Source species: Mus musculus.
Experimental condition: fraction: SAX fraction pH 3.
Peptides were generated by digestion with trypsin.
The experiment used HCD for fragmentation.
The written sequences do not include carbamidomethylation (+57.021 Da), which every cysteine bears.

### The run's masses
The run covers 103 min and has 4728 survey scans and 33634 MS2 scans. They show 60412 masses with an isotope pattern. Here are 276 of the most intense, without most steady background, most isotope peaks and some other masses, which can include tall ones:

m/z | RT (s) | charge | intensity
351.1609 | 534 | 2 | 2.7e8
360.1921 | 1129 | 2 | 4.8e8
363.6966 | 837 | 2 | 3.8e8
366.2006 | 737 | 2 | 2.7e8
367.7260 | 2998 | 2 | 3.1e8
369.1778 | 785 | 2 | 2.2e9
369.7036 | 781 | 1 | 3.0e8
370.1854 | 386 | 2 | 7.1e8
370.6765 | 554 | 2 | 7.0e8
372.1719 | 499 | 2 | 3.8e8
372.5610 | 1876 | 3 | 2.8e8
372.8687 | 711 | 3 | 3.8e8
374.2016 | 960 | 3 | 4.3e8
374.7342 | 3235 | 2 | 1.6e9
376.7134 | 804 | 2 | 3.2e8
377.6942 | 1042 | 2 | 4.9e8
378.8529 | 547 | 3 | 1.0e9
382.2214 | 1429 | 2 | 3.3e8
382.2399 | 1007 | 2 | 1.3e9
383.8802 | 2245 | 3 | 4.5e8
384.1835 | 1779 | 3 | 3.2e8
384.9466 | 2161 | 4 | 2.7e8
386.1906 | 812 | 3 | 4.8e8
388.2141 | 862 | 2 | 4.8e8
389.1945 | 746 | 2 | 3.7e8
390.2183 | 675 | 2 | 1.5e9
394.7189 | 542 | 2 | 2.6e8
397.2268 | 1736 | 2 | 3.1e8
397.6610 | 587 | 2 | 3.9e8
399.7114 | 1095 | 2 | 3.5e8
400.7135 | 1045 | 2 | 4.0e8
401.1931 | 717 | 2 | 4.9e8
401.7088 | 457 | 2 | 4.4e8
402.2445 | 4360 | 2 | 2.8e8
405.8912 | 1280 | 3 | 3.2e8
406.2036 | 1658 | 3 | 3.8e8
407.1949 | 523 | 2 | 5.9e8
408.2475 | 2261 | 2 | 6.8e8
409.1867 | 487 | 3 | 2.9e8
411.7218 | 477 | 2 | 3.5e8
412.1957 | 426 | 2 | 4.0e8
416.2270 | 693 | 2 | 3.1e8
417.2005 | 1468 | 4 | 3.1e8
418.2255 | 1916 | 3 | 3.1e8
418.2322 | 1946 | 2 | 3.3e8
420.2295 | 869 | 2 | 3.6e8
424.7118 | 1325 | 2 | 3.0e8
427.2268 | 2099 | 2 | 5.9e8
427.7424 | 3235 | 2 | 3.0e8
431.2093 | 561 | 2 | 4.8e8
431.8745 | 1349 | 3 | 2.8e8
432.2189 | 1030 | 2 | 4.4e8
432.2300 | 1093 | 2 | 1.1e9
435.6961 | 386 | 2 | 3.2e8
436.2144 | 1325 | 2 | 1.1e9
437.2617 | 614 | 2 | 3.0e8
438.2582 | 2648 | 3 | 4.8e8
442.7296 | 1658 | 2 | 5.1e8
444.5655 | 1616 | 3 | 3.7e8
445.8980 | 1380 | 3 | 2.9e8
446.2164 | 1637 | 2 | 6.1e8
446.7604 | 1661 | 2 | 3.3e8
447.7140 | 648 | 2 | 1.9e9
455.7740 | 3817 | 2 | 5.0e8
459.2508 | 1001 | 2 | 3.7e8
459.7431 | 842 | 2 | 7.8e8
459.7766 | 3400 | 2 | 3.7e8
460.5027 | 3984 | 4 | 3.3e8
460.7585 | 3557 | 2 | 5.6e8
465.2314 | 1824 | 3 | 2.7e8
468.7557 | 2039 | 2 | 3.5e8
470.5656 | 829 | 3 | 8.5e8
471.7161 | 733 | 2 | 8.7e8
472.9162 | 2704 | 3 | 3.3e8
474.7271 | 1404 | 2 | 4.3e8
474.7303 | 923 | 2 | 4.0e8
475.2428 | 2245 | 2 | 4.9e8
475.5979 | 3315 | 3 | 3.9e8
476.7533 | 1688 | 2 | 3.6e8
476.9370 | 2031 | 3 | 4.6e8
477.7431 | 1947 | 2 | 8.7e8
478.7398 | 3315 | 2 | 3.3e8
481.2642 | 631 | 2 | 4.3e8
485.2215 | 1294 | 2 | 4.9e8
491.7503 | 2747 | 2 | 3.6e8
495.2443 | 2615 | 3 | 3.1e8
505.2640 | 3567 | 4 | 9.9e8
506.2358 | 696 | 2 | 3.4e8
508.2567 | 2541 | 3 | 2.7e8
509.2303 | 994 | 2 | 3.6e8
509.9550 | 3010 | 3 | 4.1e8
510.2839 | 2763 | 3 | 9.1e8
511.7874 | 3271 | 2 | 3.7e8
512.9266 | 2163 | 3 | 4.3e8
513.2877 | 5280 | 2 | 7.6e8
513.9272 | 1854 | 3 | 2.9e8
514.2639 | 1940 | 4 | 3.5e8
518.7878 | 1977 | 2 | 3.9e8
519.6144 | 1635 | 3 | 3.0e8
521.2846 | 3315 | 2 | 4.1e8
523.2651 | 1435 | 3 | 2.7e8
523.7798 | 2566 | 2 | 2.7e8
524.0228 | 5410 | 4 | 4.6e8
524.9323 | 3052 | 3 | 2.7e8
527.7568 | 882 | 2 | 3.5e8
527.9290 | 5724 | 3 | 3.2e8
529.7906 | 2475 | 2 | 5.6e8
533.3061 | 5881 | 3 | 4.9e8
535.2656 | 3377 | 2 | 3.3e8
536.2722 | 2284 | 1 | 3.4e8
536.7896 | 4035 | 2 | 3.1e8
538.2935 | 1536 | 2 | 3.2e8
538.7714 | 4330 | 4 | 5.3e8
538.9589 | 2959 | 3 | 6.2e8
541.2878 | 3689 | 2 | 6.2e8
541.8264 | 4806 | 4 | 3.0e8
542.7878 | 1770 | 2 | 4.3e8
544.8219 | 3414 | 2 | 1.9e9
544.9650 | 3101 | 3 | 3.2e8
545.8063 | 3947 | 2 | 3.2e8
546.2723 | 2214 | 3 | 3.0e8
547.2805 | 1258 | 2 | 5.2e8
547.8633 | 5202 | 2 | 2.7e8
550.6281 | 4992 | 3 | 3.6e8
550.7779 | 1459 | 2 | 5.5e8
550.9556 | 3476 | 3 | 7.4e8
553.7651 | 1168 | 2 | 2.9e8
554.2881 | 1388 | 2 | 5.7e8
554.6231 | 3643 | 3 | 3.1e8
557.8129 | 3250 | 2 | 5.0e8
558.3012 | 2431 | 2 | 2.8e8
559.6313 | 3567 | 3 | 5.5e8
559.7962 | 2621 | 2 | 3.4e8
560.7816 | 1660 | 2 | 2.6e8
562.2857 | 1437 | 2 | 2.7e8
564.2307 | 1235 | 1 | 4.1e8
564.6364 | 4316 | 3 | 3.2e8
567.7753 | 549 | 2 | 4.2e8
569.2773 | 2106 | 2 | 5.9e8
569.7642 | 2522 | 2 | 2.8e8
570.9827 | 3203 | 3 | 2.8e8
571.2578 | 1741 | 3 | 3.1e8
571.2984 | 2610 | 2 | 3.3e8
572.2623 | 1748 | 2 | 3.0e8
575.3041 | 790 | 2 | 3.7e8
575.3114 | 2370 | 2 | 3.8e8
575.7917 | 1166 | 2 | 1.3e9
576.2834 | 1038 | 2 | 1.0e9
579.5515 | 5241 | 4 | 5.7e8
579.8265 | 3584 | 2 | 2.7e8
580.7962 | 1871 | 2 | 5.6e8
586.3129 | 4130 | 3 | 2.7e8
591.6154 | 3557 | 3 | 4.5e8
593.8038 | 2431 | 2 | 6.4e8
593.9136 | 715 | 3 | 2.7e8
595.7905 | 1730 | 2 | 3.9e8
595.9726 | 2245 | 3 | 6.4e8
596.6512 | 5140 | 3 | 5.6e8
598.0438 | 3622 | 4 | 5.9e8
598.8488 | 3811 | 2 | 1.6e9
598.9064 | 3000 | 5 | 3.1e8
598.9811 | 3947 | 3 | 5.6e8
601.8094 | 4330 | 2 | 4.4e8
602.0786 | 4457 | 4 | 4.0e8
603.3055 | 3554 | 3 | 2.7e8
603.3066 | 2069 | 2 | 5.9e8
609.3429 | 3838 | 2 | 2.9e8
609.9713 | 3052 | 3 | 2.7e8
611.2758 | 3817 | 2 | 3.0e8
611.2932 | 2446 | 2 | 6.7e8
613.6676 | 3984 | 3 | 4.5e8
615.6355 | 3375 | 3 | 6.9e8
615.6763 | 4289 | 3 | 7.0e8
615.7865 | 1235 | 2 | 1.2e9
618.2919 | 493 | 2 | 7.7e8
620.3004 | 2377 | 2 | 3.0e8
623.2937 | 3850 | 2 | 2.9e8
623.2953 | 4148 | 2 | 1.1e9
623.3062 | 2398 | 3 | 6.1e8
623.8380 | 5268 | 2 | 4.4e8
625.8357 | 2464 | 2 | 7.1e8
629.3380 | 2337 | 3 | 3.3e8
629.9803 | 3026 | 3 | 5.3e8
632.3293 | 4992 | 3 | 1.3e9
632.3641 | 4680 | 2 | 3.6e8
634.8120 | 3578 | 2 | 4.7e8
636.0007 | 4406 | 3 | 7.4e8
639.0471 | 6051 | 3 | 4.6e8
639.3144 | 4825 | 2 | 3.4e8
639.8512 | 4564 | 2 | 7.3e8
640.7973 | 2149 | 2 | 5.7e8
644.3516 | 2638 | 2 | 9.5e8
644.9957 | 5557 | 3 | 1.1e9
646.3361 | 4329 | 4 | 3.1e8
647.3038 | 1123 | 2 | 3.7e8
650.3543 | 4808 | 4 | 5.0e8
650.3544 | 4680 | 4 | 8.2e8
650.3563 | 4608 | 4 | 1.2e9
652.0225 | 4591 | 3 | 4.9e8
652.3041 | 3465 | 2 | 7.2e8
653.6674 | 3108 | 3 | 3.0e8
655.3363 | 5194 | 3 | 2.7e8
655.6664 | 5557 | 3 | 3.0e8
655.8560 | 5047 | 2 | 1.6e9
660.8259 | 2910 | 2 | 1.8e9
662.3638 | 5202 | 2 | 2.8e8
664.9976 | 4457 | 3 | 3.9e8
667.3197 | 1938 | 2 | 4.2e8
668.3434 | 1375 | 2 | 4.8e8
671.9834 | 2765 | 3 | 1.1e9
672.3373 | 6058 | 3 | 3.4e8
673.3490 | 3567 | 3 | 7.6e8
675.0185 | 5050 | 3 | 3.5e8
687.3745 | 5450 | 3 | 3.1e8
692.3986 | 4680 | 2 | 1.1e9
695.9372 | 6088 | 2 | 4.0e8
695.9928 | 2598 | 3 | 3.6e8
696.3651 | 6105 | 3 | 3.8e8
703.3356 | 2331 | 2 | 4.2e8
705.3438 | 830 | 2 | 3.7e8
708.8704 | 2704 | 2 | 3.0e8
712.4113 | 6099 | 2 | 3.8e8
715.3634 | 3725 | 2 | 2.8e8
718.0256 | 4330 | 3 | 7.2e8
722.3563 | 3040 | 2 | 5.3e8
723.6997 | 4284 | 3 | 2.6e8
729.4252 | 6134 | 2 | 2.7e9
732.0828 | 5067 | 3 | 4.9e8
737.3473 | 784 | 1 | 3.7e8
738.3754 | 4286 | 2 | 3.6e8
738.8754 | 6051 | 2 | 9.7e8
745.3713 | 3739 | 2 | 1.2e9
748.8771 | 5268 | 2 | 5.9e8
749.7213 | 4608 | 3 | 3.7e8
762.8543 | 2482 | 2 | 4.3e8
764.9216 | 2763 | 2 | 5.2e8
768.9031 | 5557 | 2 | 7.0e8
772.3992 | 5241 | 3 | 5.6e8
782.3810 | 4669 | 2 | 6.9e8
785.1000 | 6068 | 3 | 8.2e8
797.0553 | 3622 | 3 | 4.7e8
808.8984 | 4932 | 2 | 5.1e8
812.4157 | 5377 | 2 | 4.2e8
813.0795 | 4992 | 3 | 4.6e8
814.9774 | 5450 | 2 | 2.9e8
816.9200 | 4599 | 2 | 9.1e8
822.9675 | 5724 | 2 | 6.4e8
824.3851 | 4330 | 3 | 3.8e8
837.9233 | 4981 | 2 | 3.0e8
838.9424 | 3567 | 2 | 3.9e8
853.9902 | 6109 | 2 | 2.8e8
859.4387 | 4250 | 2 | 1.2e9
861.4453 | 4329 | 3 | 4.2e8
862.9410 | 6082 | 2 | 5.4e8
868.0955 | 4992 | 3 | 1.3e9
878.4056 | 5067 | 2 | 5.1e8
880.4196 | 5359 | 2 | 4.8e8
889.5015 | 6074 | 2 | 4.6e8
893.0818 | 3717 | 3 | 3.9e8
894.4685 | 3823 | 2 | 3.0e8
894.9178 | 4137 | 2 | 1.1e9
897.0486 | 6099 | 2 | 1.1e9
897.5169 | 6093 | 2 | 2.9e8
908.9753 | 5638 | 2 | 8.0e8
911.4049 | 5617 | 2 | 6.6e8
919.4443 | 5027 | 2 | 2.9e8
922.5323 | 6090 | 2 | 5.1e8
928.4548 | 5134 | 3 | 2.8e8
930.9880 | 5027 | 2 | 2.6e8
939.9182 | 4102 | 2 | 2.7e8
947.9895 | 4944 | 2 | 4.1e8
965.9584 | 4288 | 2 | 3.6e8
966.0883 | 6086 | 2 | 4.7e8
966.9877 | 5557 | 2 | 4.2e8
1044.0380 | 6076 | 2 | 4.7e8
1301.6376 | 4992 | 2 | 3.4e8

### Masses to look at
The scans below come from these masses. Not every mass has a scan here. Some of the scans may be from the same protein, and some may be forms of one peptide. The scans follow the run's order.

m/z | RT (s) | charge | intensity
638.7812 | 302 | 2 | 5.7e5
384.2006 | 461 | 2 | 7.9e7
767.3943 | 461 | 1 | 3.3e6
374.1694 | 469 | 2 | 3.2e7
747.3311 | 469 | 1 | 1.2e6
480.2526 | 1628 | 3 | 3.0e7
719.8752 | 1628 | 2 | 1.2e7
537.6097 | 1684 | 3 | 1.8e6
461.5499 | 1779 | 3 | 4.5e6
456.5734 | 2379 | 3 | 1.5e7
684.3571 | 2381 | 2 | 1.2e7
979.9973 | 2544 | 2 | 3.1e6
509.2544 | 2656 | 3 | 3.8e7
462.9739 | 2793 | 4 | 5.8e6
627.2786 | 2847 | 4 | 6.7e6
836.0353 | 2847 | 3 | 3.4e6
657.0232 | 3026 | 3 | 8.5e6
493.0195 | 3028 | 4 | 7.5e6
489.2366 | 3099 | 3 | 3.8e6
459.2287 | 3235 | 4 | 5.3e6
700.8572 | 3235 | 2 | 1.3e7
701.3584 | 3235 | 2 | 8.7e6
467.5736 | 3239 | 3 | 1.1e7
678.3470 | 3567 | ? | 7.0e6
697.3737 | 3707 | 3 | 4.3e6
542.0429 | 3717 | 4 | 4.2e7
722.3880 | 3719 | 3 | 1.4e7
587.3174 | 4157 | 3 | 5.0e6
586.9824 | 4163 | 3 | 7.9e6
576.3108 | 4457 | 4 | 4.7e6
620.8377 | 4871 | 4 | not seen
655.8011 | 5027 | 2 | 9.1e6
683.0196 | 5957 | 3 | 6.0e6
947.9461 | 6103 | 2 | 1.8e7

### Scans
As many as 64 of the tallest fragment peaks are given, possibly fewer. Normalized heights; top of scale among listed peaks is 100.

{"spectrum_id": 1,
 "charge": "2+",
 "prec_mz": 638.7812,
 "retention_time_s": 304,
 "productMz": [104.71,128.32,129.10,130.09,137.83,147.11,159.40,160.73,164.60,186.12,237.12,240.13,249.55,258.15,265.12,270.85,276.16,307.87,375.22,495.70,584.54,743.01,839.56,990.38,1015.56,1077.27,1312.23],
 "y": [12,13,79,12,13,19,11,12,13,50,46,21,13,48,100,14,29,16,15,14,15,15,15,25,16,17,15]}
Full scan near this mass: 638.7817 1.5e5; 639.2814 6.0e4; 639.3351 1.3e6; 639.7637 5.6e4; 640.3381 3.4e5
Candidate sequences:
1) GKTPEDDEEEK (fairly confident, 90%)
Annotated peaks: 129.10 = y1-18, 130.09 = y1-17, 147.11 = y1, 186.12 = b2, 258.15 = y2-18, 276.16 = y2, 495.70 = y8^2+, 990.38 = y8

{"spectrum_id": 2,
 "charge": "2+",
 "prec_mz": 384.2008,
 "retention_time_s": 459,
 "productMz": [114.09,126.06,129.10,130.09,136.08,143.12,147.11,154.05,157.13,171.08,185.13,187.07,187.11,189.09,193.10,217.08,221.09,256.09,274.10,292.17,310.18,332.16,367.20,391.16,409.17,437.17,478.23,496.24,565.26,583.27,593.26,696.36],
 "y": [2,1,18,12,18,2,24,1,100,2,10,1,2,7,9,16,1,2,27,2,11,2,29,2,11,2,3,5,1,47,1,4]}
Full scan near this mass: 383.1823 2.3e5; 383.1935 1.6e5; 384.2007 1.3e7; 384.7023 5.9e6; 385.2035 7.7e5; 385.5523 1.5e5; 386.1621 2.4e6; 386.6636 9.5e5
Candidate sequences:
1) AISEGYK (confident, 99%)
Annotated peaks: 129.10 = y1-18, 130.09 = y1-17, 136.08 = imm. Y, 147.11 = y1, 157.13 = a2, 185.13 = b2, 187.07 = int(EG), 189.09 = int(SE-28), 193.10 = int(GY-28), 217.08 = int(SE), 221.09 = int(GY), 256.09 = int(SEG-18), 274.10 = int(SEG), 292.17 = y2-18, 310.18 = y2, 367.20 = y3, 437.17 = int(SEGY), 478.23 = y4-18, 496.24 = y4, 565.26 = y5-18, 583.27 = y5, 696.36 = y6

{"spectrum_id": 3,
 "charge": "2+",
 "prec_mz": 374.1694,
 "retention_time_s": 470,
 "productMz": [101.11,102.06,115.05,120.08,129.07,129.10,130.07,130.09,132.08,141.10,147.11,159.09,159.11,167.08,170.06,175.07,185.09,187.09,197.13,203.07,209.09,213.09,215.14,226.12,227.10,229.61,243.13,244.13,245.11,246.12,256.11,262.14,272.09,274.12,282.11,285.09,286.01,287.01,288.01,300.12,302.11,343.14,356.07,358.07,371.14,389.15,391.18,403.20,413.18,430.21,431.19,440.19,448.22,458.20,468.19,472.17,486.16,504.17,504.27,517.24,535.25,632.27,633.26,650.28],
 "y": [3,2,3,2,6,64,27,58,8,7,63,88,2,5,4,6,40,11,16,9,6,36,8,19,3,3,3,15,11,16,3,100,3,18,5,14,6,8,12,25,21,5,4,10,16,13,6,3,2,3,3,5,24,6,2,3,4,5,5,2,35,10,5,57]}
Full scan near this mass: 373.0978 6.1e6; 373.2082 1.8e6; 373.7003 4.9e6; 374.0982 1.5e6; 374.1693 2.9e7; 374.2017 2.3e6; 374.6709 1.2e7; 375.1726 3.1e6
Candidate sequences:
1) AGPEMDK (fairly confident, 85%)
Annotated peaks: 101.11 = imm. K, 102.06 = imm. E, 129.07 = b2, 129.10 = y1-18, 130.09 = y1-17, 147.11 = y1, 226.12 = b3, 244.13 = y2-18, 245.11 = y2-17, 262.14 = y2, 468.19 = b5-18

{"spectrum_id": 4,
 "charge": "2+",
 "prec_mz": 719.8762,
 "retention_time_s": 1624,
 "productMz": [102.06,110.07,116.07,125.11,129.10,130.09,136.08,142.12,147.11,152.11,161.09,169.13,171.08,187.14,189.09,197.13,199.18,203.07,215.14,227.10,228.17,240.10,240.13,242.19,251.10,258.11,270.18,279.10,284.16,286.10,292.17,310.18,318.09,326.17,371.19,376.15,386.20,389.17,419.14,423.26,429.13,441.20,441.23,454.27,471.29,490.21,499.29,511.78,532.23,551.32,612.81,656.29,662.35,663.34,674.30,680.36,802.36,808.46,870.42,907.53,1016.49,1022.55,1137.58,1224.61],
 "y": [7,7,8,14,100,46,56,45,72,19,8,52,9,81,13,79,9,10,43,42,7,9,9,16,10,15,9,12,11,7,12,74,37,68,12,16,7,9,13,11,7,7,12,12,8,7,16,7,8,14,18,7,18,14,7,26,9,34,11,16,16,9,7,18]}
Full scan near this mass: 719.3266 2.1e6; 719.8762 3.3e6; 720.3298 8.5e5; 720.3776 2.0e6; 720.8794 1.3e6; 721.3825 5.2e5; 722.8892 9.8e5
Candidate sequences:
1) LTSDDVKEQIYK (confident, 99%)
Annotated peaks: 102.06 = imm. E, 129.10 = y1-18, 130.09 = y1-17, 136.08 = imm. Y, 147.11 = y1, 161.09 = int(TS-28), 171.08 = int(TS-18), 187.14 = a2, 189.09 = int(TS), 197.13 = b2-18, 203.07 = int(SD), 215.14 = b2, 228.17 = int(VK), 240.10 = int(EQ-18), 258.11 = int(EQ), 284.16 = b3-18, 292.17 = y2-18, 310.18 = y2, 318.09 = int(SDD), 371.19 = b7-18^2+, 386.20 = int(KEQ), 419.14 = int(TSDD), 423.26 = y3, 454.27 = y7^2+, 499.29 = int(KEQI), 511.78 = y8^2+, 532.23 = b5, 551.32 = y4, 612.81 = y10^2+, 662.35 = y5-18, 663.34 = y11^2+, 680.36 = y5, 808.46 = y6, 870.42 = b8-18, 907.53 = y7, 1016.49 = b9, 1022.55 = y8, 1137.58 = y9, 1224.61 = y10

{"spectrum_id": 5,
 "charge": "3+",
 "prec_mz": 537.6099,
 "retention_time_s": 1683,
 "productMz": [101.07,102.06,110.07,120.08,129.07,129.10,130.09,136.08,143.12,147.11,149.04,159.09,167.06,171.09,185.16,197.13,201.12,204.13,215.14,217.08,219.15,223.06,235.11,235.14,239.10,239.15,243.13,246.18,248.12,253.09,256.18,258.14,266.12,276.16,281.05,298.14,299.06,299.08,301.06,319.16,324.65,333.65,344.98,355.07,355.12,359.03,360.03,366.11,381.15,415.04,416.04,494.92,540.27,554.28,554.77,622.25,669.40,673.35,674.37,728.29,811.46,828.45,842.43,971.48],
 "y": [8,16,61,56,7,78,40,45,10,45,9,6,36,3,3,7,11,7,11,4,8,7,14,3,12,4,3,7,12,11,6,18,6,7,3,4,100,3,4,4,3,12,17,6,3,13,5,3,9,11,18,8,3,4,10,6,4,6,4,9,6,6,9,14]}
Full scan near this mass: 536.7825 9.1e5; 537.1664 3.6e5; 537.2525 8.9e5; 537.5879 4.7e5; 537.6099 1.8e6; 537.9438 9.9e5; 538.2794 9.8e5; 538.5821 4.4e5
Candidate sequences:
1) GAHDIETRLNEVEK (fairly confident, 90%)
Annotated peaks: 101.07 = a2, 102.06 = imm. E, 110.07 = imm. H, 129.07 = b2, 129.10 = y1-18, 130.09 = y1-17, 147.11 = y1, 248.12 = b3-18, 258.14 = y2-18, 266.12 = b3, 276.16 = y2, 381.15 = b4, 494.92 = y12^3+, 554.28 = b10^2+, 673.35 = y11^2+

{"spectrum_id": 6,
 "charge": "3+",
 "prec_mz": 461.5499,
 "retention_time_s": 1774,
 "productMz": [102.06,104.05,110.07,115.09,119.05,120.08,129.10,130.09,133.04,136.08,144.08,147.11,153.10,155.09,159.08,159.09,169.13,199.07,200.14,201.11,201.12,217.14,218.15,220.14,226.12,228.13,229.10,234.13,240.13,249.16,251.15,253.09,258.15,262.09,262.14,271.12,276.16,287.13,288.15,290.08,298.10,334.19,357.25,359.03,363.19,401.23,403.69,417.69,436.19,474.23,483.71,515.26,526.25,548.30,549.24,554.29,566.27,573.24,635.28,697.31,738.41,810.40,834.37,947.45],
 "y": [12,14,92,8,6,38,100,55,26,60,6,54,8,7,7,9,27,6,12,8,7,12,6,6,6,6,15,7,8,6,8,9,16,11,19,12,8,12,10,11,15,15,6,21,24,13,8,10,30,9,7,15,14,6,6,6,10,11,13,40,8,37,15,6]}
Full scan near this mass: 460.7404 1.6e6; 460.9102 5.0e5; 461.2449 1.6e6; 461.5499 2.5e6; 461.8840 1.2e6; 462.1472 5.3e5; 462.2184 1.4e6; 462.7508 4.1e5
Candidate sequences:
1) LMRFFDHCEK (confident, 99%)
Annotated peaks: 102.06 = imm. E, 104.05 = imm. M, 110.07 = imm. H, 120.08 = imm. F, 129.10 = y1-18, 130.09 = y1-17, 133.04 = imm. C(cam), 147.11 = y1, 201.12 = b3^2+, 217.14 = a2, 258.15 = y2-18, 276.16 = y2, 287.13 = y4^2+, 401.23 = b3, 436.19 = y3, 474.23 = b7^2+, 548.30 = b4, 566.27 = int(RFFD), 573.24 = y4, 635.28 = y9^2+, 810.40 = b6, 947.45 = b7

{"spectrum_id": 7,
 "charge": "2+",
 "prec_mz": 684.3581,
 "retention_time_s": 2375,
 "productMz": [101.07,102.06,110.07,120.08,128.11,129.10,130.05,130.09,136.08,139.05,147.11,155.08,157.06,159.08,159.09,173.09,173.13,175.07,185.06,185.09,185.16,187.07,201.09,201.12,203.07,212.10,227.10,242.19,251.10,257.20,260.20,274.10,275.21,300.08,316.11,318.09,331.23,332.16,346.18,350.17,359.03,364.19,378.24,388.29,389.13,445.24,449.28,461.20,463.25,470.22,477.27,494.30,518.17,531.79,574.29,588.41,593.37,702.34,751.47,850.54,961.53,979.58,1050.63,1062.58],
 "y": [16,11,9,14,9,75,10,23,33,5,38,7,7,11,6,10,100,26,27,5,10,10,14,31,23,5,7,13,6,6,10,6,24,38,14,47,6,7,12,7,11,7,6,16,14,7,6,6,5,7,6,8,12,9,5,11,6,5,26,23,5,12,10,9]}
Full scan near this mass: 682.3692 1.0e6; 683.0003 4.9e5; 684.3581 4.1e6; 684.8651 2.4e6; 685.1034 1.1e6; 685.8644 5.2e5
Candidate sequences:
1) DSDAEVYSIIKK (confident, 99%)
Annotated peaks: 102.06 = imm. E, 129.10 = y1-18, 130.09 = y1-17, 136.08 = imm. Y, 147.11 = y1, 159.08 = int(DA-28), 173.09 = int(AE-28), 173.13 = int(SI-28), 175.07 = a2, 185.06 = b2-18, 187.07 = int(DA), 201.09 = int(AE), 201.12 = int(SI), 203.07 = b2, 242.19 = int(IK), 251.10 = int(YS), 257.20 = y2-18, 274.10 = int(SDA), 275.21 = y2, 300.08 = b3-18, 316.11 = int(DAE), 318.09 = b3, 332.16 = int(VYS-18), 346.18 = int(YSI-18), 350.17 = int(VYS), 364.19 = int(YSI), 388.29 = y3, 389.13 = b4, 463.25 = int(VYSI), 477.27 = int(YSII), 518.17 = b5, 588.41 = y5, 751.47 = y6, 850.54 = y7, 979.58 = y8, 1050.63 = y9

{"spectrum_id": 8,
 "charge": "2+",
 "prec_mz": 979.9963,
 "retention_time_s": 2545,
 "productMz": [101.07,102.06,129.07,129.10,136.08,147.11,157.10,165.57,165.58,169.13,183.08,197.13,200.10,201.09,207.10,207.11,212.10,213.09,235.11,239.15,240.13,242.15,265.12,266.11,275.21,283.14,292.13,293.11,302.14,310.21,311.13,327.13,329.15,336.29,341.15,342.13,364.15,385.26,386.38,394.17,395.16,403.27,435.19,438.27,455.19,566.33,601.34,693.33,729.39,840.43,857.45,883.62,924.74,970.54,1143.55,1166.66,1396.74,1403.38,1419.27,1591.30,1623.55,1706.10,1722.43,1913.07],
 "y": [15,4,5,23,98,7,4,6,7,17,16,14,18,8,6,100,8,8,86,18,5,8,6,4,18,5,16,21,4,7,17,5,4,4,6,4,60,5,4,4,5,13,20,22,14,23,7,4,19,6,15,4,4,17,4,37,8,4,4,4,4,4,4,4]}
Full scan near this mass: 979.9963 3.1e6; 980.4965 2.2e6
Candidate sequences:
1) AYEAQTEPVLQYYQKK (confident, 99%)
Annotated peaks: 101.07 = imm. Q, 102.06 = imm. E, 129.10 = y1-18, 136.08 = imm. Y, 147.11 = y1, 169.13 = int(PV-28), 183.08 = int(EA-18), 197.13 = int(PV), 200.10 = int(AQ), 201.09 = int(EA), 207.11 = a2, 235.11 = b2, 242.15 = int(LQ), 265.12 = int(YE-28), 275.21 = y2, 292.13 = int(QY), 293.11 = int(YE), 310.21 = int(PVL), 311.13 = int(EAQ-18), 327.13 = int(YY), 329.15 = int(EAQ), 364.15 = b3, 385.26 = y3-18, 403.27 = y3, 435.19 = b4, 438.27 = int(PVLQ), 455.19 = int(QYY), 566.33 = y4, 601.34 = int(PVLQY), 729.39 = y5, 840.43 = y6-17, 857.45 = y6, 970.54 = y7, 1166.66 = y9, 1396.74 = y11

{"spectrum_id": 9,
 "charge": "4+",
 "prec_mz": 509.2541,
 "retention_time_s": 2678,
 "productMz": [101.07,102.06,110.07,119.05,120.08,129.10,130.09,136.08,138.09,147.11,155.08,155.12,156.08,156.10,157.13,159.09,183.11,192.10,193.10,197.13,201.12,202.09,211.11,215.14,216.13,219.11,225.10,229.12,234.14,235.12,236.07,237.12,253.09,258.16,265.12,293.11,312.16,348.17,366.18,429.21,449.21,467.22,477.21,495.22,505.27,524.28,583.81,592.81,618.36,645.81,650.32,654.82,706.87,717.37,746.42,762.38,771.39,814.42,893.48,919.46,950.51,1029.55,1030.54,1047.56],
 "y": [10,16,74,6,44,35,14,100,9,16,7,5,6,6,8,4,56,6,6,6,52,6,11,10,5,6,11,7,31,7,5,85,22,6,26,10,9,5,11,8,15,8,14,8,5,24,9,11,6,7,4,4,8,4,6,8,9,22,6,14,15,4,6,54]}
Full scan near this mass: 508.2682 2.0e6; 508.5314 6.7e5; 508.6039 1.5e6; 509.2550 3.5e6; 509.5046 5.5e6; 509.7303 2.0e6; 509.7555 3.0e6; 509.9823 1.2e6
Candidate sequences:
1) EVTYELDHPGFQIRDSK (confident, 99%)
Annotated peaks: 101.07 = imm. Q, 102.06 = a1, 110.07 = imm. H, 120.08 = imm. F, 129.10 = y1-18, 130.09 = y1-17, 136.08 = imm. Y, 147.11 = y1, 155.08 = int(PG), 201.12 = a2, 211.11 = b2-18, 216.13 = y2-18, 225.10 = int(DH-28), 229.12 = b2, 234.14 = y2, 235.12 = int(HP), 237.12 = int(TY-28), 253.09 = int(DH), 265.12 = int(TY), 293.11 = int(YE), 312.16 = b3-18, 366.18 = int(LDH), 495.22 = int(ELDH), 505.27 = y4, 524.28 = y9^2+, 583.81 = y10-18^2+, 592.81 = y10^2+, 618.36 = y5, 650.32 = y11^2+, 706.87 = y12^2+, 746.42 = y6, 762.38 = y13-18^2+, 771.39 = y13^2+, 893.48 = y7, 950.51 = y8, 1029.55 = y9-18, 1030.54 = y9-17, 1047.56 = y9

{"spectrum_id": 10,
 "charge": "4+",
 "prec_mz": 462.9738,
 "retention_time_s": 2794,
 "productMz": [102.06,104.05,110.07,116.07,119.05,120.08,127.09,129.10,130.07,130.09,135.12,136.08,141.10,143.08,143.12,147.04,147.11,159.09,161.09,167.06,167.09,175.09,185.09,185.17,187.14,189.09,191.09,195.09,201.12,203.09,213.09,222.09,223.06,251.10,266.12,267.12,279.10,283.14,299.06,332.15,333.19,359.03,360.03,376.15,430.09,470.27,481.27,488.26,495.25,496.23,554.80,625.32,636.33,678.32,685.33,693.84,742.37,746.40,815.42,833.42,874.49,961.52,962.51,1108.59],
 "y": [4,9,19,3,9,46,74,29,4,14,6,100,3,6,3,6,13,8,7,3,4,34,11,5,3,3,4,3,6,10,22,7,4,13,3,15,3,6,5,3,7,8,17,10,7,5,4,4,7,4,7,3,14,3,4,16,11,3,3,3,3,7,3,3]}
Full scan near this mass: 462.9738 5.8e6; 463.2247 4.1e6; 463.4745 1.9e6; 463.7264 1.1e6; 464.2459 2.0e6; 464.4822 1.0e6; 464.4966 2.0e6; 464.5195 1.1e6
Candidate sequences:
1) AMYPDYFSKREQWK (confident, 99%)
Annotated peaks: 102.06 = imm. E, 104.05 = imm. M, 120.08 = imm. F, 129.10 = y1-18, 130.09 = y1-17, 136.08 = imm. Y, 147.11 = y1, 159.09 = imm. W, 175.09 = a2, 185.09 = int(PD-28), 203.09 = b2, 213.09 = int(PD), 251.10 = int(DY-28), 279.10 = int(DY), 333.19 = y2, 376.15 = int(YPD), 481.27 = y7^2+, 495.25 = y11^3+, 554.80 = y8^2+, 636.33 = y9^2+, 685.33 = y10-17^2+, 693.84 = y10^2+, 742.37 = y11^2+, 746.40 = y5, 874.49 = y6, 961.52 = y7, 1108.59 = y8

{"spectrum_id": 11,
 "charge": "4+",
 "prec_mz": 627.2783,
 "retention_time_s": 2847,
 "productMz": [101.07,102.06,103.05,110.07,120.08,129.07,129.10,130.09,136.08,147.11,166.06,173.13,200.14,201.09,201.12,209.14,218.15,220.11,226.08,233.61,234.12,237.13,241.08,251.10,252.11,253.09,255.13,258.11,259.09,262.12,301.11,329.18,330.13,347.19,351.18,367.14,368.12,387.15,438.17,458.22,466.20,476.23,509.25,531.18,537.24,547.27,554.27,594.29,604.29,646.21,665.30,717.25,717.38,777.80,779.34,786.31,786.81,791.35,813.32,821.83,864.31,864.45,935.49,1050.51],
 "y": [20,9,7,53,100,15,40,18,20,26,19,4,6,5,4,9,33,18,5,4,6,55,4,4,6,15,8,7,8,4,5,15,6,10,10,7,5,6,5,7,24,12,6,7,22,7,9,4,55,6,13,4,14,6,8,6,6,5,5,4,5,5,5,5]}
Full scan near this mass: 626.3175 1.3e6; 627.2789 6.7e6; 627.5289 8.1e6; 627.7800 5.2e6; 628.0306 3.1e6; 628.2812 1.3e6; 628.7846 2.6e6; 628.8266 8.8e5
Candidate sequences:
1) VHNDAQNFDYDHDAFLGAEEAK (confident, 99%)
Annotated peaks: 101.07 = imm. Q, 102.06 = imm. E, 110.07 = imm. H, 120.08 = imm. F, 129.07 = int(GA), 129.10 = y1-18, 130.09 = y1-17, 136.08 = imm. Y, 147.11 = y1, 200.14 = y2-18, 201.09 = int(AE), 201.12 = y2-17, 209.14 = a2, 218.15 = y2, 233.61 = b4^2+, 234.12 = int(NF-28), 237.13 = b2, 241.08 = int(EE-18), 252.11 = int(HN), 253.09 = int(DH), 258.11 = int(GAE), 259.09 = int(EE), 262.12 = int(NF), 301.11 = int(NDA), 329.18 = y3-18, 330.13 = int(AEE), 347.19 = y3, 351.18 = b3, 367.14 = int(HND), 368.12 = int(DHD), 387.15 = int(GAEE), 438.17 = int(HNDA), 458.22 = y4-18, 466.20 = b4, 476.23 = y4, 509.25 = a5, 531.18 = int(DYDH), 537.24 = b5, 547.27 = y5, 594.29 = y11^2+, 604.29 = y6, 665.30 = b6, 717.38 = y7, 777.80 = b13-17^2+, 779.34 = b7, 786.31 = b13^2+, 786.81 = b13^2+ M+1, 813.32 = b14-17^2+, 821.83 = b14^2+, 864.45 = y8, 935.49 = y9, 1050.51 = y10

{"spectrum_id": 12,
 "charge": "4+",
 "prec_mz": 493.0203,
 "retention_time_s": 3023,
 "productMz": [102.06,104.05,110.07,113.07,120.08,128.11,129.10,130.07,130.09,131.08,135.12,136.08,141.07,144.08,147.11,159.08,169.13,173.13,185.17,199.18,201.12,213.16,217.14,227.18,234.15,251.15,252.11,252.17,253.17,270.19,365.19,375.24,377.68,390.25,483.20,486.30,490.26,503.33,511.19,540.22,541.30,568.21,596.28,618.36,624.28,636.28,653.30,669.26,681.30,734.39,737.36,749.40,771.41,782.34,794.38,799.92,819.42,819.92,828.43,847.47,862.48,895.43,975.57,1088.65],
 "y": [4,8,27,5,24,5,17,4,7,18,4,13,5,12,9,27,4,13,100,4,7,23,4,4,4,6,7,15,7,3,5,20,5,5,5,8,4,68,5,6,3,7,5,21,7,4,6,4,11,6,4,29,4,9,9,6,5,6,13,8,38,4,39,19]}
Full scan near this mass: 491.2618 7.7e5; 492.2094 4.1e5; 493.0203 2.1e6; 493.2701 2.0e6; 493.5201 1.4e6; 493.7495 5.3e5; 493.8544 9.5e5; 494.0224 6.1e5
Candidate sequences:
1) IVTGGSDNHLILMDLRSK (confident, 99%)
Annotated peaks: 104.05 = imm. M, 110.07 = imm. H, 129.10 = y1-18, 130.09 = y1-17, 131.08 = int(TG-28), 141.07 = int(TG-18), 147.11 = y1, 159.08 = int(TG), 173.13 = int(VT-28), 185.17 = a2, 199.18 = int(LI-28), 201.12 = int(VT), 213.16 = b2, 227.18 = int(LI), 234.15 = y2, 251.15 = int(HL), 252.11 = int(NH), 252.17 = y4^2+, 270.19 = int(LR), 365.19 = int(NHL), 390.25 = y3, 486.30 = y4-17, 503.33 = y4, 618.36 = y5, 749.40 = y6, 771.41 = y13^2+, 799.92 = y14^2+, 819.42 = y15-18^2+, 819.92 = y15-17^2+, 828.43 = y15^2+, 862.48 = y7, 975.57 = y8, 1088.65 = y9

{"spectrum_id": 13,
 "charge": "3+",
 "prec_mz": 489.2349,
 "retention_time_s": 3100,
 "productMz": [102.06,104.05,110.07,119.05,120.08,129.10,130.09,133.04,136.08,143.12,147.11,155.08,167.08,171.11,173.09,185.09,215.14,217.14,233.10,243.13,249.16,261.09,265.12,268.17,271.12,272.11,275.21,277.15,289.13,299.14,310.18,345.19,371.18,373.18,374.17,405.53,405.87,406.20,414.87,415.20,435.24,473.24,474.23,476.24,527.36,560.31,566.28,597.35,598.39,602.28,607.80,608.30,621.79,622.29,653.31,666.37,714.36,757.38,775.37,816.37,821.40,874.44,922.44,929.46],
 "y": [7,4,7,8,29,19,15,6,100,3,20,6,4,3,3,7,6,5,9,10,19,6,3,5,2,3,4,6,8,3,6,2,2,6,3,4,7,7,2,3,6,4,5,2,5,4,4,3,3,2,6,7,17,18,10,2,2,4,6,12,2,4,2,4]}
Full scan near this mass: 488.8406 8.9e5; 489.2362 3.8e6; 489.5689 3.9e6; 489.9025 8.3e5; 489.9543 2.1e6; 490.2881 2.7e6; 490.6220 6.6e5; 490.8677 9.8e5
Candidate sequences:
1) YLEMIYSMCKK (confident, 99%)
Annotated peaks: 102.06 = imm. E, 104.05 = imm. M, 129.10 = y1-18, 130.09 = y1-17, 133.04 = imm. C(cam), 136.08 = imm. Y, 147.11 = y1, 215.14 = int(LE-28), 233.10 = int(EM-28), 243.13 = int(LE), 249.16 = a2, 261.09 = int(EM), 275.21 = y2, 277.15 = b2, 289.13 = int(CK), 374.17 = int(LEM), 406.20 = b3, 435.24 = y3, 566.28 = y4, 653.31 = y5, 816.37 = y6, 929.46 = y7
Apparently also in the isolation window: RSETPFARCHLAVDPTEYYK, charge 5, m/z 488.84; its peaks: 310.18 = y2, 373.18 = b3, 473.24 = y3, 474.23 = b4, 602.28 = y4

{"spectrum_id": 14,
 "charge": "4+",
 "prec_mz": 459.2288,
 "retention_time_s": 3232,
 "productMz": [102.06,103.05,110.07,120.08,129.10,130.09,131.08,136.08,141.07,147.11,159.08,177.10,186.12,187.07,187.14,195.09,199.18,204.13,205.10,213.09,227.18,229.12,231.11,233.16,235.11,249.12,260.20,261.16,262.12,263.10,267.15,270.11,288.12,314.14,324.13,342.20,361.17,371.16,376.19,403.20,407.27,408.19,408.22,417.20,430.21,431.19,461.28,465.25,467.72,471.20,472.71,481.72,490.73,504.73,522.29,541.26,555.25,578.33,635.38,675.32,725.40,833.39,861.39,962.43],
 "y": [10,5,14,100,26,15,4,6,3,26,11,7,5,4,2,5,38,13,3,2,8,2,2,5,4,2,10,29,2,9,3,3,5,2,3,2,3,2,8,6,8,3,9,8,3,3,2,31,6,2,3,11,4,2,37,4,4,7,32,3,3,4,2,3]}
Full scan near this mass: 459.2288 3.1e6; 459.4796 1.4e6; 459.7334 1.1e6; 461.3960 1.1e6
Candidate sequences:
1) TGETIHGHEFFIGFGGK (confident, 99%)
Annotated peaks: 102.06 = imm. E, 110.07 = imm. H, 120.08 = imm. F, 129.10 = y1-18, 130.09 = y1-17, 131.08 = y3^2+, 141.07 = b2-18, 147.11 = y1, 159.08 = b2, 177.10 = int(GF-28), 186.12 = y2-18, 187.07 = int(GE), 195.09 = int(HG), 204.13 = y2, 205.10 = int(GF), 261.16 = y3, 262.12 = int(GFG), 270.11 = b3-18, 288.12 = b3, 324.13 = int(GHE), 371.16 = b4-18, 408.19 = b8-18^2+, 408.22 = y4, 417.20 = b8^2+, 465.25 = y5, 471.20 = int(GHEF), 472.71 = b9-18^2+, 481.72 = b9^2+, 555.25 = b10^2+, 578.33 = y6, 725.40 = y7, 833.39 = b8, 962.43 = b9

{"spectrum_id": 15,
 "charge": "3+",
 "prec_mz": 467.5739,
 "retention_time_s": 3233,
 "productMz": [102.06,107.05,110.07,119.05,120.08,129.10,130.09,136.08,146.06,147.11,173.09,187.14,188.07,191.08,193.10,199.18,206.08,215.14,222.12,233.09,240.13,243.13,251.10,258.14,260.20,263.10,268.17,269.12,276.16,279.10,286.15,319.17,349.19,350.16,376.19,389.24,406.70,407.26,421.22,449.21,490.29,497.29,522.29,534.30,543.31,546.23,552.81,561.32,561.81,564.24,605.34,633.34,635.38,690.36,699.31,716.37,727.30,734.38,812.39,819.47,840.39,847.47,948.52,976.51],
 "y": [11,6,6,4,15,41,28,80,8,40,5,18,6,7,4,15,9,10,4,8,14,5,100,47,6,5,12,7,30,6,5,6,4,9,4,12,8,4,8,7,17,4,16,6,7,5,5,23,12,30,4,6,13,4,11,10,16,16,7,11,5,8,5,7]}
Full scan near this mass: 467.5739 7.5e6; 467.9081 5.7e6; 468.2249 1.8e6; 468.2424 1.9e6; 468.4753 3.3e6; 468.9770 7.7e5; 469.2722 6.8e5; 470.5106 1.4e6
Candidate sequences:
1) DYERYLATIEK (confident, 99%)
Annotated peaks: 102.06 = imm. E, 129.10 = y1-18, 130.09 = y1-17, 136.08 = imm. Y, 147.11 = y1, 173.09 = int(AT), 187.14 = int(TI-28), 215.14 = int(TI), 243.13 = int(IE), 251.10 = a2, 258.14 = y2-18, 276.16 = y2, 279.10 = b2, 286.15 = int(ER), 389.24 = y3, 449.21 = int(YER), 490.29 = y4, 497.29 = y8^2+, 543.31 = y5-18, 546.23 = b4-18, 552.81 = y9-18^2+, 561.32 = y5, 561.81 = y9^2+, 564.24 = b4, 699.31 = a5, 727.30 = b5, 812.39 = a6, 840.39 = b6

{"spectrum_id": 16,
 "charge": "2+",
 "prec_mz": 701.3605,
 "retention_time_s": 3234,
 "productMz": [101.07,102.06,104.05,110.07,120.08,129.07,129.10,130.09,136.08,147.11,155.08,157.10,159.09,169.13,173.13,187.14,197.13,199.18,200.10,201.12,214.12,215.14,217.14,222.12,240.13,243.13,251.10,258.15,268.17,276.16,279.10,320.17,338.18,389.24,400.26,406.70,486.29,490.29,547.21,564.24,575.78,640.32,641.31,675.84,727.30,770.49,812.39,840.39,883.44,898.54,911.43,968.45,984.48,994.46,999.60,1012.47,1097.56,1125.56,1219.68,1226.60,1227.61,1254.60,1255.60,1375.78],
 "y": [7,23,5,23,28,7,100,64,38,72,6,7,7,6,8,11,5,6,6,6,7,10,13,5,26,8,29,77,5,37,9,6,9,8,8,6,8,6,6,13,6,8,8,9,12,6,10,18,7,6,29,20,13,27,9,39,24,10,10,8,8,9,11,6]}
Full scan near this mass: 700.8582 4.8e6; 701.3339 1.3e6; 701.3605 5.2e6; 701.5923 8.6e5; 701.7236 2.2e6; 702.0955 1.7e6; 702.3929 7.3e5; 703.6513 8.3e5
Candidate sequences:
1) DYERYLATIEK isolated at M+1 (confident, 99%)
Annotated peaks: 102.06 = imm. E, 129.10 = y1-18, 130.09 = y1-17, 136.08 = imm. Y, 147.11 = y1, 187.14 = int(TI-28), 197.13 = int(TI-18), 215.14 = int(TI), 243.13 = int(IE), 251.10 = a2, 258.15 = y2-18, 276.16 = y2, 279.10 = b2, 320.17 = int(RY), 389.24 = y3, 490.29 = y4, 547.21 = b4-17, 564.24 = b4, 727.30 = b5, 812.39 = a6, 840.39 = b6, 883.44 = a7, 911.43 = b7, 984.48 = a8, 994.46 = b8-18, 1012.47 = b8, 1097.56 = a9, 1125.56 = b9, 1226.60 = a10, 1227.61 = a10 M+1, 1254.60 = b10, 1255.60 = b10 M+1

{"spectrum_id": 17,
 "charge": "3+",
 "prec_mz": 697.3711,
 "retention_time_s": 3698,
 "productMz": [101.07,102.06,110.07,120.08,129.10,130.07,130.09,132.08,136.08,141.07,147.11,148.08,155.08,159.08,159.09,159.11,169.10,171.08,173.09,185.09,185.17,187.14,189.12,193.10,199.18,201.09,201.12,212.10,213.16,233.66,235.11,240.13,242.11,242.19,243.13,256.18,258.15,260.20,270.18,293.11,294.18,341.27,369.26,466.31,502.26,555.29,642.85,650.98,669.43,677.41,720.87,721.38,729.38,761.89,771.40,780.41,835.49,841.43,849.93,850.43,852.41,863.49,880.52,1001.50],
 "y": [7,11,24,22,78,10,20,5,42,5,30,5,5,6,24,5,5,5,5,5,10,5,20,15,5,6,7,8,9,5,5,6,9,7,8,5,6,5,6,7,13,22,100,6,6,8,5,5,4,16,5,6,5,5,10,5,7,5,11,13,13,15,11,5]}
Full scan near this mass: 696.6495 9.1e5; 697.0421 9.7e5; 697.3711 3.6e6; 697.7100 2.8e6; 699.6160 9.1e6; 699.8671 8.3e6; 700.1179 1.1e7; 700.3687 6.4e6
Candidate sequences: no peptide assigned

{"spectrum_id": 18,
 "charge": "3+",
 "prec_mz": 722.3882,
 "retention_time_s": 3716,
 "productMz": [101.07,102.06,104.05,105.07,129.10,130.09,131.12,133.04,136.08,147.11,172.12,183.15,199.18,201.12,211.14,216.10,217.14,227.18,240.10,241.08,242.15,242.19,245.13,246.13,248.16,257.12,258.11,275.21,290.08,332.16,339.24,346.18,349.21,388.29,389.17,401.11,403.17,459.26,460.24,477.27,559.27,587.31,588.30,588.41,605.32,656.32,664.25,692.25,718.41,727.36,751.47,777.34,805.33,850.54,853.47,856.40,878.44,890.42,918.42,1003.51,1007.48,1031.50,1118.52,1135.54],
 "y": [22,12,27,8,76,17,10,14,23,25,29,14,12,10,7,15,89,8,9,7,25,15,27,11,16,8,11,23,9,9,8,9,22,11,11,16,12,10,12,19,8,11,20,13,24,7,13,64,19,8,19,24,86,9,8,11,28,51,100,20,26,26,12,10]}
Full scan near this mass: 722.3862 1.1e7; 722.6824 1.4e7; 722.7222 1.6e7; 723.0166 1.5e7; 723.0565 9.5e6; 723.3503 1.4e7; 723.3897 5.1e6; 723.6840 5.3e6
Compared with scan 7, this peptide measures about 797.44 Da heavier. The peaks in common include that scan's y1, y2, y3, y5, y6 and y7.
Candidate sequences:
1) MLSQPLKDSDAEVYSIIKK (confident, 99%)
Annotated peaks: 101.07 = imm. Q, 102.06 = imm. E, 104.05 = imm. M, 129.10 = y1-18, 130.09 = y1-17, 136.08 = imm. Y, 147.11 = y1, 217.14 = a2, 245.13 = b2, 275.21 = y2, 332.16 = b3, 339.24 = int(PLK), 388.29 = y3, 588.41 = y5, 656.32 = int(PLKDSD), 751.47 = y6, 850.54 = y7, 853.47 = y15^2+
Apparently also in the isolation window: MRDCELLLQECIQQTTK, charge 3, m/z 722.68; its peaks: 248.16 = y2, 349.21 = y3, 477.27 = y4, 605.32 = y5, 692.25 = b5, 718.41 = y6, 805.33 = b6, 878.44 = y7, 918.42 = b7, 1007.48 = y8, 1031.50 = b8, 1135.54 = y9

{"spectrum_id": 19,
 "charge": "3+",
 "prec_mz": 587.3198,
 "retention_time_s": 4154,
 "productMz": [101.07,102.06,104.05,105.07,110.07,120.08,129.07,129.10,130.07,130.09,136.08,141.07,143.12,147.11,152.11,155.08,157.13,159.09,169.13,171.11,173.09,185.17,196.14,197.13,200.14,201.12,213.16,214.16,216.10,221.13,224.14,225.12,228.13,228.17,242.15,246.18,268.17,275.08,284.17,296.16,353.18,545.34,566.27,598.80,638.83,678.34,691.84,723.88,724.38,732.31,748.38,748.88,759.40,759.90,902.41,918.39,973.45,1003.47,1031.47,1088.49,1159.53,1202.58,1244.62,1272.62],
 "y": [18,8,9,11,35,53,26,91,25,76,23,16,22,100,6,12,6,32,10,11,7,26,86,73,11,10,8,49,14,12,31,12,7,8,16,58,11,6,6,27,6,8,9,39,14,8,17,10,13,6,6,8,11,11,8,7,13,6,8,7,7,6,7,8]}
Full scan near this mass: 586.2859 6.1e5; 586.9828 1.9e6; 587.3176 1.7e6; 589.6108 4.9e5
Candidate sequences:
1) QLAGLNCSVRDWIVK isolated at M+1 (fairly confident, 90%)
Annotated peaks: 101.07 = a1, 129.07 = int(AG), 129.10 = y1-18, 130.09 = y1-17, 143.12 = int(GL-28), 147.11 = y1, 159.09 = imm. W, 171.11 = int(GL), 185.17 = int(IV-28), 200.14 = int(LN-28), 213.16 = int(IV), 214.16 = a2, 224.14 = b2-18, 225.12 = b2-17, 228.13 = int(LN), 228.17 = y2-18, 242.15 = b2, 246.18 = y2, 275.08 = int(NC), 296.16 = b3-17, 353.18 = b4-17, 545.34 = y4, 598.80 = b11-18^2+, 638.83 = y10^2+, 691.84 = b12-18^2+, 723.88 = y12^2+, 724.38 = y12^2+ M+1, 748.38 = b13-18^2+, 748.88 = b13-18^2+ M+1, 759.40 = y13^2+, 759.90 = y13^2+ M+1

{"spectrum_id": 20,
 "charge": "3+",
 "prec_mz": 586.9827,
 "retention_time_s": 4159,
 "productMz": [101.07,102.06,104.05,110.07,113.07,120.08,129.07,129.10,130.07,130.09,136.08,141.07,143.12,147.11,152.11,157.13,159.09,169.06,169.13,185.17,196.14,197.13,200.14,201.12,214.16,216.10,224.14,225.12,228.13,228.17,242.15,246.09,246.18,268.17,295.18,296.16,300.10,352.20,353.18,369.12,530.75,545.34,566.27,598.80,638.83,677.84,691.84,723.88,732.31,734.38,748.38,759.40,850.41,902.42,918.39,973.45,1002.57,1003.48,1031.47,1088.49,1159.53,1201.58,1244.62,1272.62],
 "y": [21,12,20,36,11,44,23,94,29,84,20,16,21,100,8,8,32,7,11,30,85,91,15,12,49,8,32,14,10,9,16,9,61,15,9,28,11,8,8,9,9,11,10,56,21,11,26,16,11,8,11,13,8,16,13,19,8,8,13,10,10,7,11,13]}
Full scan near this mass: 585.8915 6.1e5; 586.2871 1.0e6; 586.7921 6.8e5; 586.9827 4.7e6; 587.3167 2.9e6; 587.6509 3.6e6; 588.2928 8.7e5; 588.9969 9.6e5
Candidate sequences:
1) QLAGLNCSVRDWIVK (confident, 99%)
Annotated peaks: 101.07 = a1, 129.07 = int(AG), 129.10 = y1-18, 130.09 = y1-17, 147.11 = y1, 159.09 = imm. W, 200.14 = int(LN-28), 214.16 = a2, 224.14 = b2-18, 225.12 = b2-17, 228.13 = int(LN), 228.17 = y2-18, 242.15 = b2, 246.18 = y2, 295.18 = b3-18, 296.16 = b3-17, 352.20 = b4-18, 353.18 = b4-17, 545.34 = y4, 598.80 = b11-18^2+, 638.83 = y10^2+, 691.84 = b12-18^2+, 723.88 = y12^2+, 748.38 = b13-18^2+, 759.40 = y13^2+, 1002.57 = y8

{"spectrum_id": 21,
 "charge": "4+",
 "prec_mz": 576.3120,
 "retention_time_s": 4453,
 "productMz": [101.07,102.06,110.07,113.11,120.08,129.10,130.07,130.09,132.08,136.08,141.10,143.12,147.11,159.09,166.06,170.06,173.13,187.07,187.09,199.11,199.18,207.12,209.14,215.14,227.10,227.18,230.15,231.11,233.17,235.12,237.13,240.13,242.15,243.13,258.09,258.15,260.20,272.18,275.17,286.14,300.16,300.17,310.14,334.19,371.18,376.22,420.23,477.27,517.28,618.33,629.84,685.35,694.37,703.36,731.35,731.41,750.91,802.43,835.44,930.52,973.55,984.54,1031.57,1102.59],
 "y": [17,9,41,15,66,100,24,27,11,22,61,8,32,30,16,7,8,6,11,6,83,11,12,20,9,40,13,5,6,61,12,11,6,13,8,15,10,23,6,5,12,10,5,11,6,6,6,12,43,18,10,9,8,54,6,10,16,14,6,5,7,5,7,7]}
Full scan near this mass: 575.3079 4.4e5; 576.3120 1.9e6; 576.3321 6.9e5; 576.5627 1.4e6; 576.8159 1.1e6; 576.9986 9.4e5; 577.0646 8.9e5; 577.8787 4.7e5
Candidate sequences:
1) IWPHVYSFLQTKVPETTQK (confident, 99%)
Annotated peaks: 101.07 = imm. Q, 102.06 = imm. E, 110.07 = imm. H, 120.08 = imm. F, 129.10 = y1-18, 130.09 = y1-17, 136.08 = imm. Y, 147.11 = y1, 159.09 = imm. W, 258.15 = y2-17, 272.18 = a2, 275.17 = y2, 300.17 = b2, 334.19 = int(PHV), 376.22 = y3, 477.27 = y4, 685.35 = y6-18, 703.36 = y6, 731.35 = int(PHVYSF), 750.91 = b12^2+, 802.43 = y7, 835.44 = y14^2+, 930.52 = y8, 1031.57 = y9

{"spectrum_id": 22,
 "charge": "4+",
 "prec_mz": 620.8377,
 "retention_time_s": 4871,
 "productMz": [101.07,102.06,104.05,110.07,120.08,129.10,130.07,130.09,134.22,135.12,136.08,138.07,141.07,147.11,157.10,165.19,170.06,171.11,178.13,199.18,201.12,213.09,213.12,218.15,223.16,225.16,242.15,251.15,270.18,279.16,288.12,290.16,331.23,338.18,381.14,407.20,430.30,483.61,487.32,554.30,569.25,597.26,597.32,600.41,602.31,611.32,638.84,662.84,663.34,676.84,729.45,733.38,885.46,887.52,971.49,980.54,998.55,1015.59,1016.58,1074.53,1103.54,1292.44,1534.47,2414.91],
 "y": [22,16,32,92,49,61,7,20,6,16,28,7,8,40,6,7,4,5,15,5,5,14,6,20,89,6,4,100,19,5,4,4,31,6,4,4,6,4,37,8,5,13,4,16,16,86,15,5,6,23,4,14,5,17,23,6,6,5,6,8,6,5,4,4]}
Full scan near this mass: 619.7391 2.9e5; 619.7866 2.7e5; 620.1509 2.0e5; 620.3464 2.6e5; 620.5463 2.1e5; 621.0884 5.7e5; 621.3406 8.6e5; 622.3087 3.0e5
Candidate sequences:
1) HLSSGDLLRQNMLQGTEIGVLAK (confident, 99%)
Annotated peaks: 101.07 = imm. Q, 102.06 = imm. E, 104.05 = imm. M, 110.07 = imm. H, 129.10 = y1-18, 130.09 = y1-17, 147.11 = y1, 157.10 = int(GV), 171.11 = int(IG), 201.12 = y2-17, 218.15 = y2, 223.16 = a2, 242.15 = int(LQ), 251.15 = b2, 270.18 = int(IGV), 288.12 = int(GTE), 331.23 = y3, 338.18 = b3, 430.30 = y4, 487.32 = y5, 554.30 = b10^2+, 597.26 = b6, 600.41 = y6, 602.31 = b11-18^2+, 611.32 = b11^2+, 676.84 = b12^2+, 729.45 = y7, 733.38 = b13^2+, 887.52 = y9, 998.55 = y10-17, 1015.59 = y10

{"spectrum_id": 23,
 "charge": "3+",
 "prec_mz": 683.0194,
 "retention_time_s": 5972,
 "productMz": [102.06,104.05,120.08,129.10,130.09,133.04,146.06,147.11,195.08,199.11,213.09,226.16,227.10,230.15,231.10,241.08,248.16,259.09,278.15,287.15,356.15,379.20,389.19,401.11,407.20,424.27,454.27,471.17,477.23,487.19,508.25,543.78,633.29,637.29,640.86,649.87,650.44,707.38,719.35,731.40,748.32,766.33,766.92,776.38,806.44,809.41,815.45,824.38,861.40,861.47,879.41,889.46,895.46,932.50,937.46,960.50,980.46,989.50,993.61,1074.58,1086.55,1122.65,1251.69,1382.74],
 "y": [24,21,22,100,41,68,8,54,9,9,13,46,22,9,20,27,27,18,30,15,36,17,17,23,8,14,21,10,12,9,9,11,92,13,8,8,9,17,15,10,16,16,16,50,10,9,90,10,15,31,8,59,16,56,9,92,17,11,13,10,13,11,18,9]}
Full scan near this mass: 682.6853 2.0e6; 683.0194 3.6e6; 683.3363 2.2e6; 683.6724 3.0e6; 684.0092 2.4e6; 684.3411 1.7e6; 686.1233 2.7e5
Candidate sequences:
1) [Carbamyl]-MFRIEGLAPKLDPEEMK (leaning, 65%)
Annotated peaks: 102.06 = imm. E, 104.05 = imm. M, 120.08 = imm. F, 129.10 = y1-18, 130.09 = y1-17, 147.11 = y1, 278.15 = y2, 287.15 = b4-18^2+, 356.15 = int(PEE), 389.19 = b6^2+, 407.20 = y3, 454.27 = int(PKLD), 471.17 = int(DPEE), 487.19 = int(PEEM), 543.78 = y9^2+, 633.29 = y5, 748.32 = y6, 861.40 = y7, 989.50 = y8, 1086.55 = y9

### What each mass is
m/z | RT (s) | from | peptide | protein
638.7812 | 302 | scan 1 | GKTPEDDEEEK | Spg7
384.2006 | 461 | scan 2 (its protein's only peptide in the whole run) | AISEGYK | Cda (rests on one peptide)
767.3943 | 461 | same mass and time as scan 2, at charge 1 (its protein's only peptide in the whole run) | AISEGYK | Cda (rests on one peptide)
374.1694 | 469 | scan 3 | AGPEMDK | Cnot1
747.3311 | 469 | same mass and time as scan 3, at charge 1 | AGPEMDK | Cnot1
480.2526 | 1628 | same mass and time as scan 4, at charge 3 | LTSDDVKEQIYK | Rps13
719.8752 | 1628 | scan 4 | LTSDDVKEQIYK | Rps13
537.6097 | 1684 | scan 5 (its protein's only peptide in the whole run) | GAHDIETRLNEVEK | Pxdc1 (rests on one peptide)
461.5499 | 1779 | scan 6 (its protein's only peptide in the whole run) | LMRFFDHCEK | Minpp1 (rests on one peptide)
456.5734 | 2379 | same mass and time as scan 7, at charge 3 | DSDAEVYSIIKK | Shmt1
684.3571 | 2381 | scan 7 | DSDAEVYSIIKK | Shmt1
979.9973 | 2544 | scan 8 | AYEAQTEPVLQYYQKK | Ak3
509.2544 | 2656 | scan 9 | EVTYELDHPGFQIRDSK | Cnot1
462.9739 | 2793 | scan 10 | AMYPDYFSKREQWK | Ndufb9
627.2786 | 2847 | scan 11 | VHNDAQNFDYDHDAFLGAEEAK | Calu
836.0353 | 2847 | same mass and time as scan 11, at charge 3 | VHNDAQNFDYDHDAFLGAEEAK | Calu
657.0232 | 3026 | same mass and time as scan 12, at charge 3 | IVTGGSDNHLILMDLRSK | Shmt1
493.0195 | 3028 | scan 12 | IVTGGSDNHLILMDLRSK | Shmt1
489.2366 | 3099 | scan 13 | YLEMIYSMCKK | Ipo7
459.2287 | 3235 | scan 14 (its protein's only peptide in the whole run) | TGETIHGHEFFIGFGGK | Rbks (rests on one peptide)
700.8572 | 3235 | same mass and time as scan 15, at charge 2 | DYERYLATIEK | Nup50
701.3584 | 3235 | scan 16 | DYERYLATIEK isolated at M+1 | Nup50
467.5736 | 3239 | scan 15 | DYERYLATIEK | Nup50
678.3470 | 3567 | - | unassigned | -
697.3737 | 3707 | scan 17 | unassigned | -
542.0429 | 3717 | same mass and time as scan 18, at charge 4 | MLSQPLKDSDAEVYSIIKK | Shmt1
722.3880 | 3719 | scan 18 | MLSQPLKDSDAEVYSIIKK | Shmt1
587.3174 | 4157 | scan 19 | QLAGLNCSVRDWIVK isolated at M+1 | Nup50
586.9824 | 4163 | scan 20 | QLAGLNCSVRDWIVK | Nup50
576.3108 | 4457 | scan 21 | IWPHVYSFLQTKVPETTQK | Ak3
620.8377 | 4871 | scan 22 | HLSSGDLLRQNMLQGTEIGVLAK | Ak3
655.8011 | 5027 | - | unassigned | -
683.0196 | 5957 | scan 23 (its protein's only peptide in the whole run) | [Carbamyl]-MFRIEGLAPKLDPEEMK (uncertain) | Tomm5, if the peptide is right (rests on one peptide)
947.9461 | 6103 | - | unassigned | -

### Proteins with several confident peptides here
- Scans 3 and 9: 2 peptides of CCR4-NOT transcription complex subunit 1 (Cnot1, Q6ZQ08). These scans cover residues 356-372 and 1514-1520 of its 2375 residues.
- Scans 7, 12 and 18: 3 peptides of Serine hydroxymethyltransferase, cytosolic (Shmt1, P50431). These scans cover residues 15-33 and 343-360 of its 478 residues.
- Scans 8, 21 and 22: 3 peptides of GTP:AMP phosphotransferase AK3, mitochondrial (Ak3, Q9WTP7). These scans cover residues 35-57, 175-190 and 204-222 of its 227 residues.
- Scans 15, 16, 19 and 20: 2 peptides of Nuclear pore complex protein Nup50 (Nup50, Q9JIH2). These scans cover residues 158-172 and 188-198 of its 466 residues.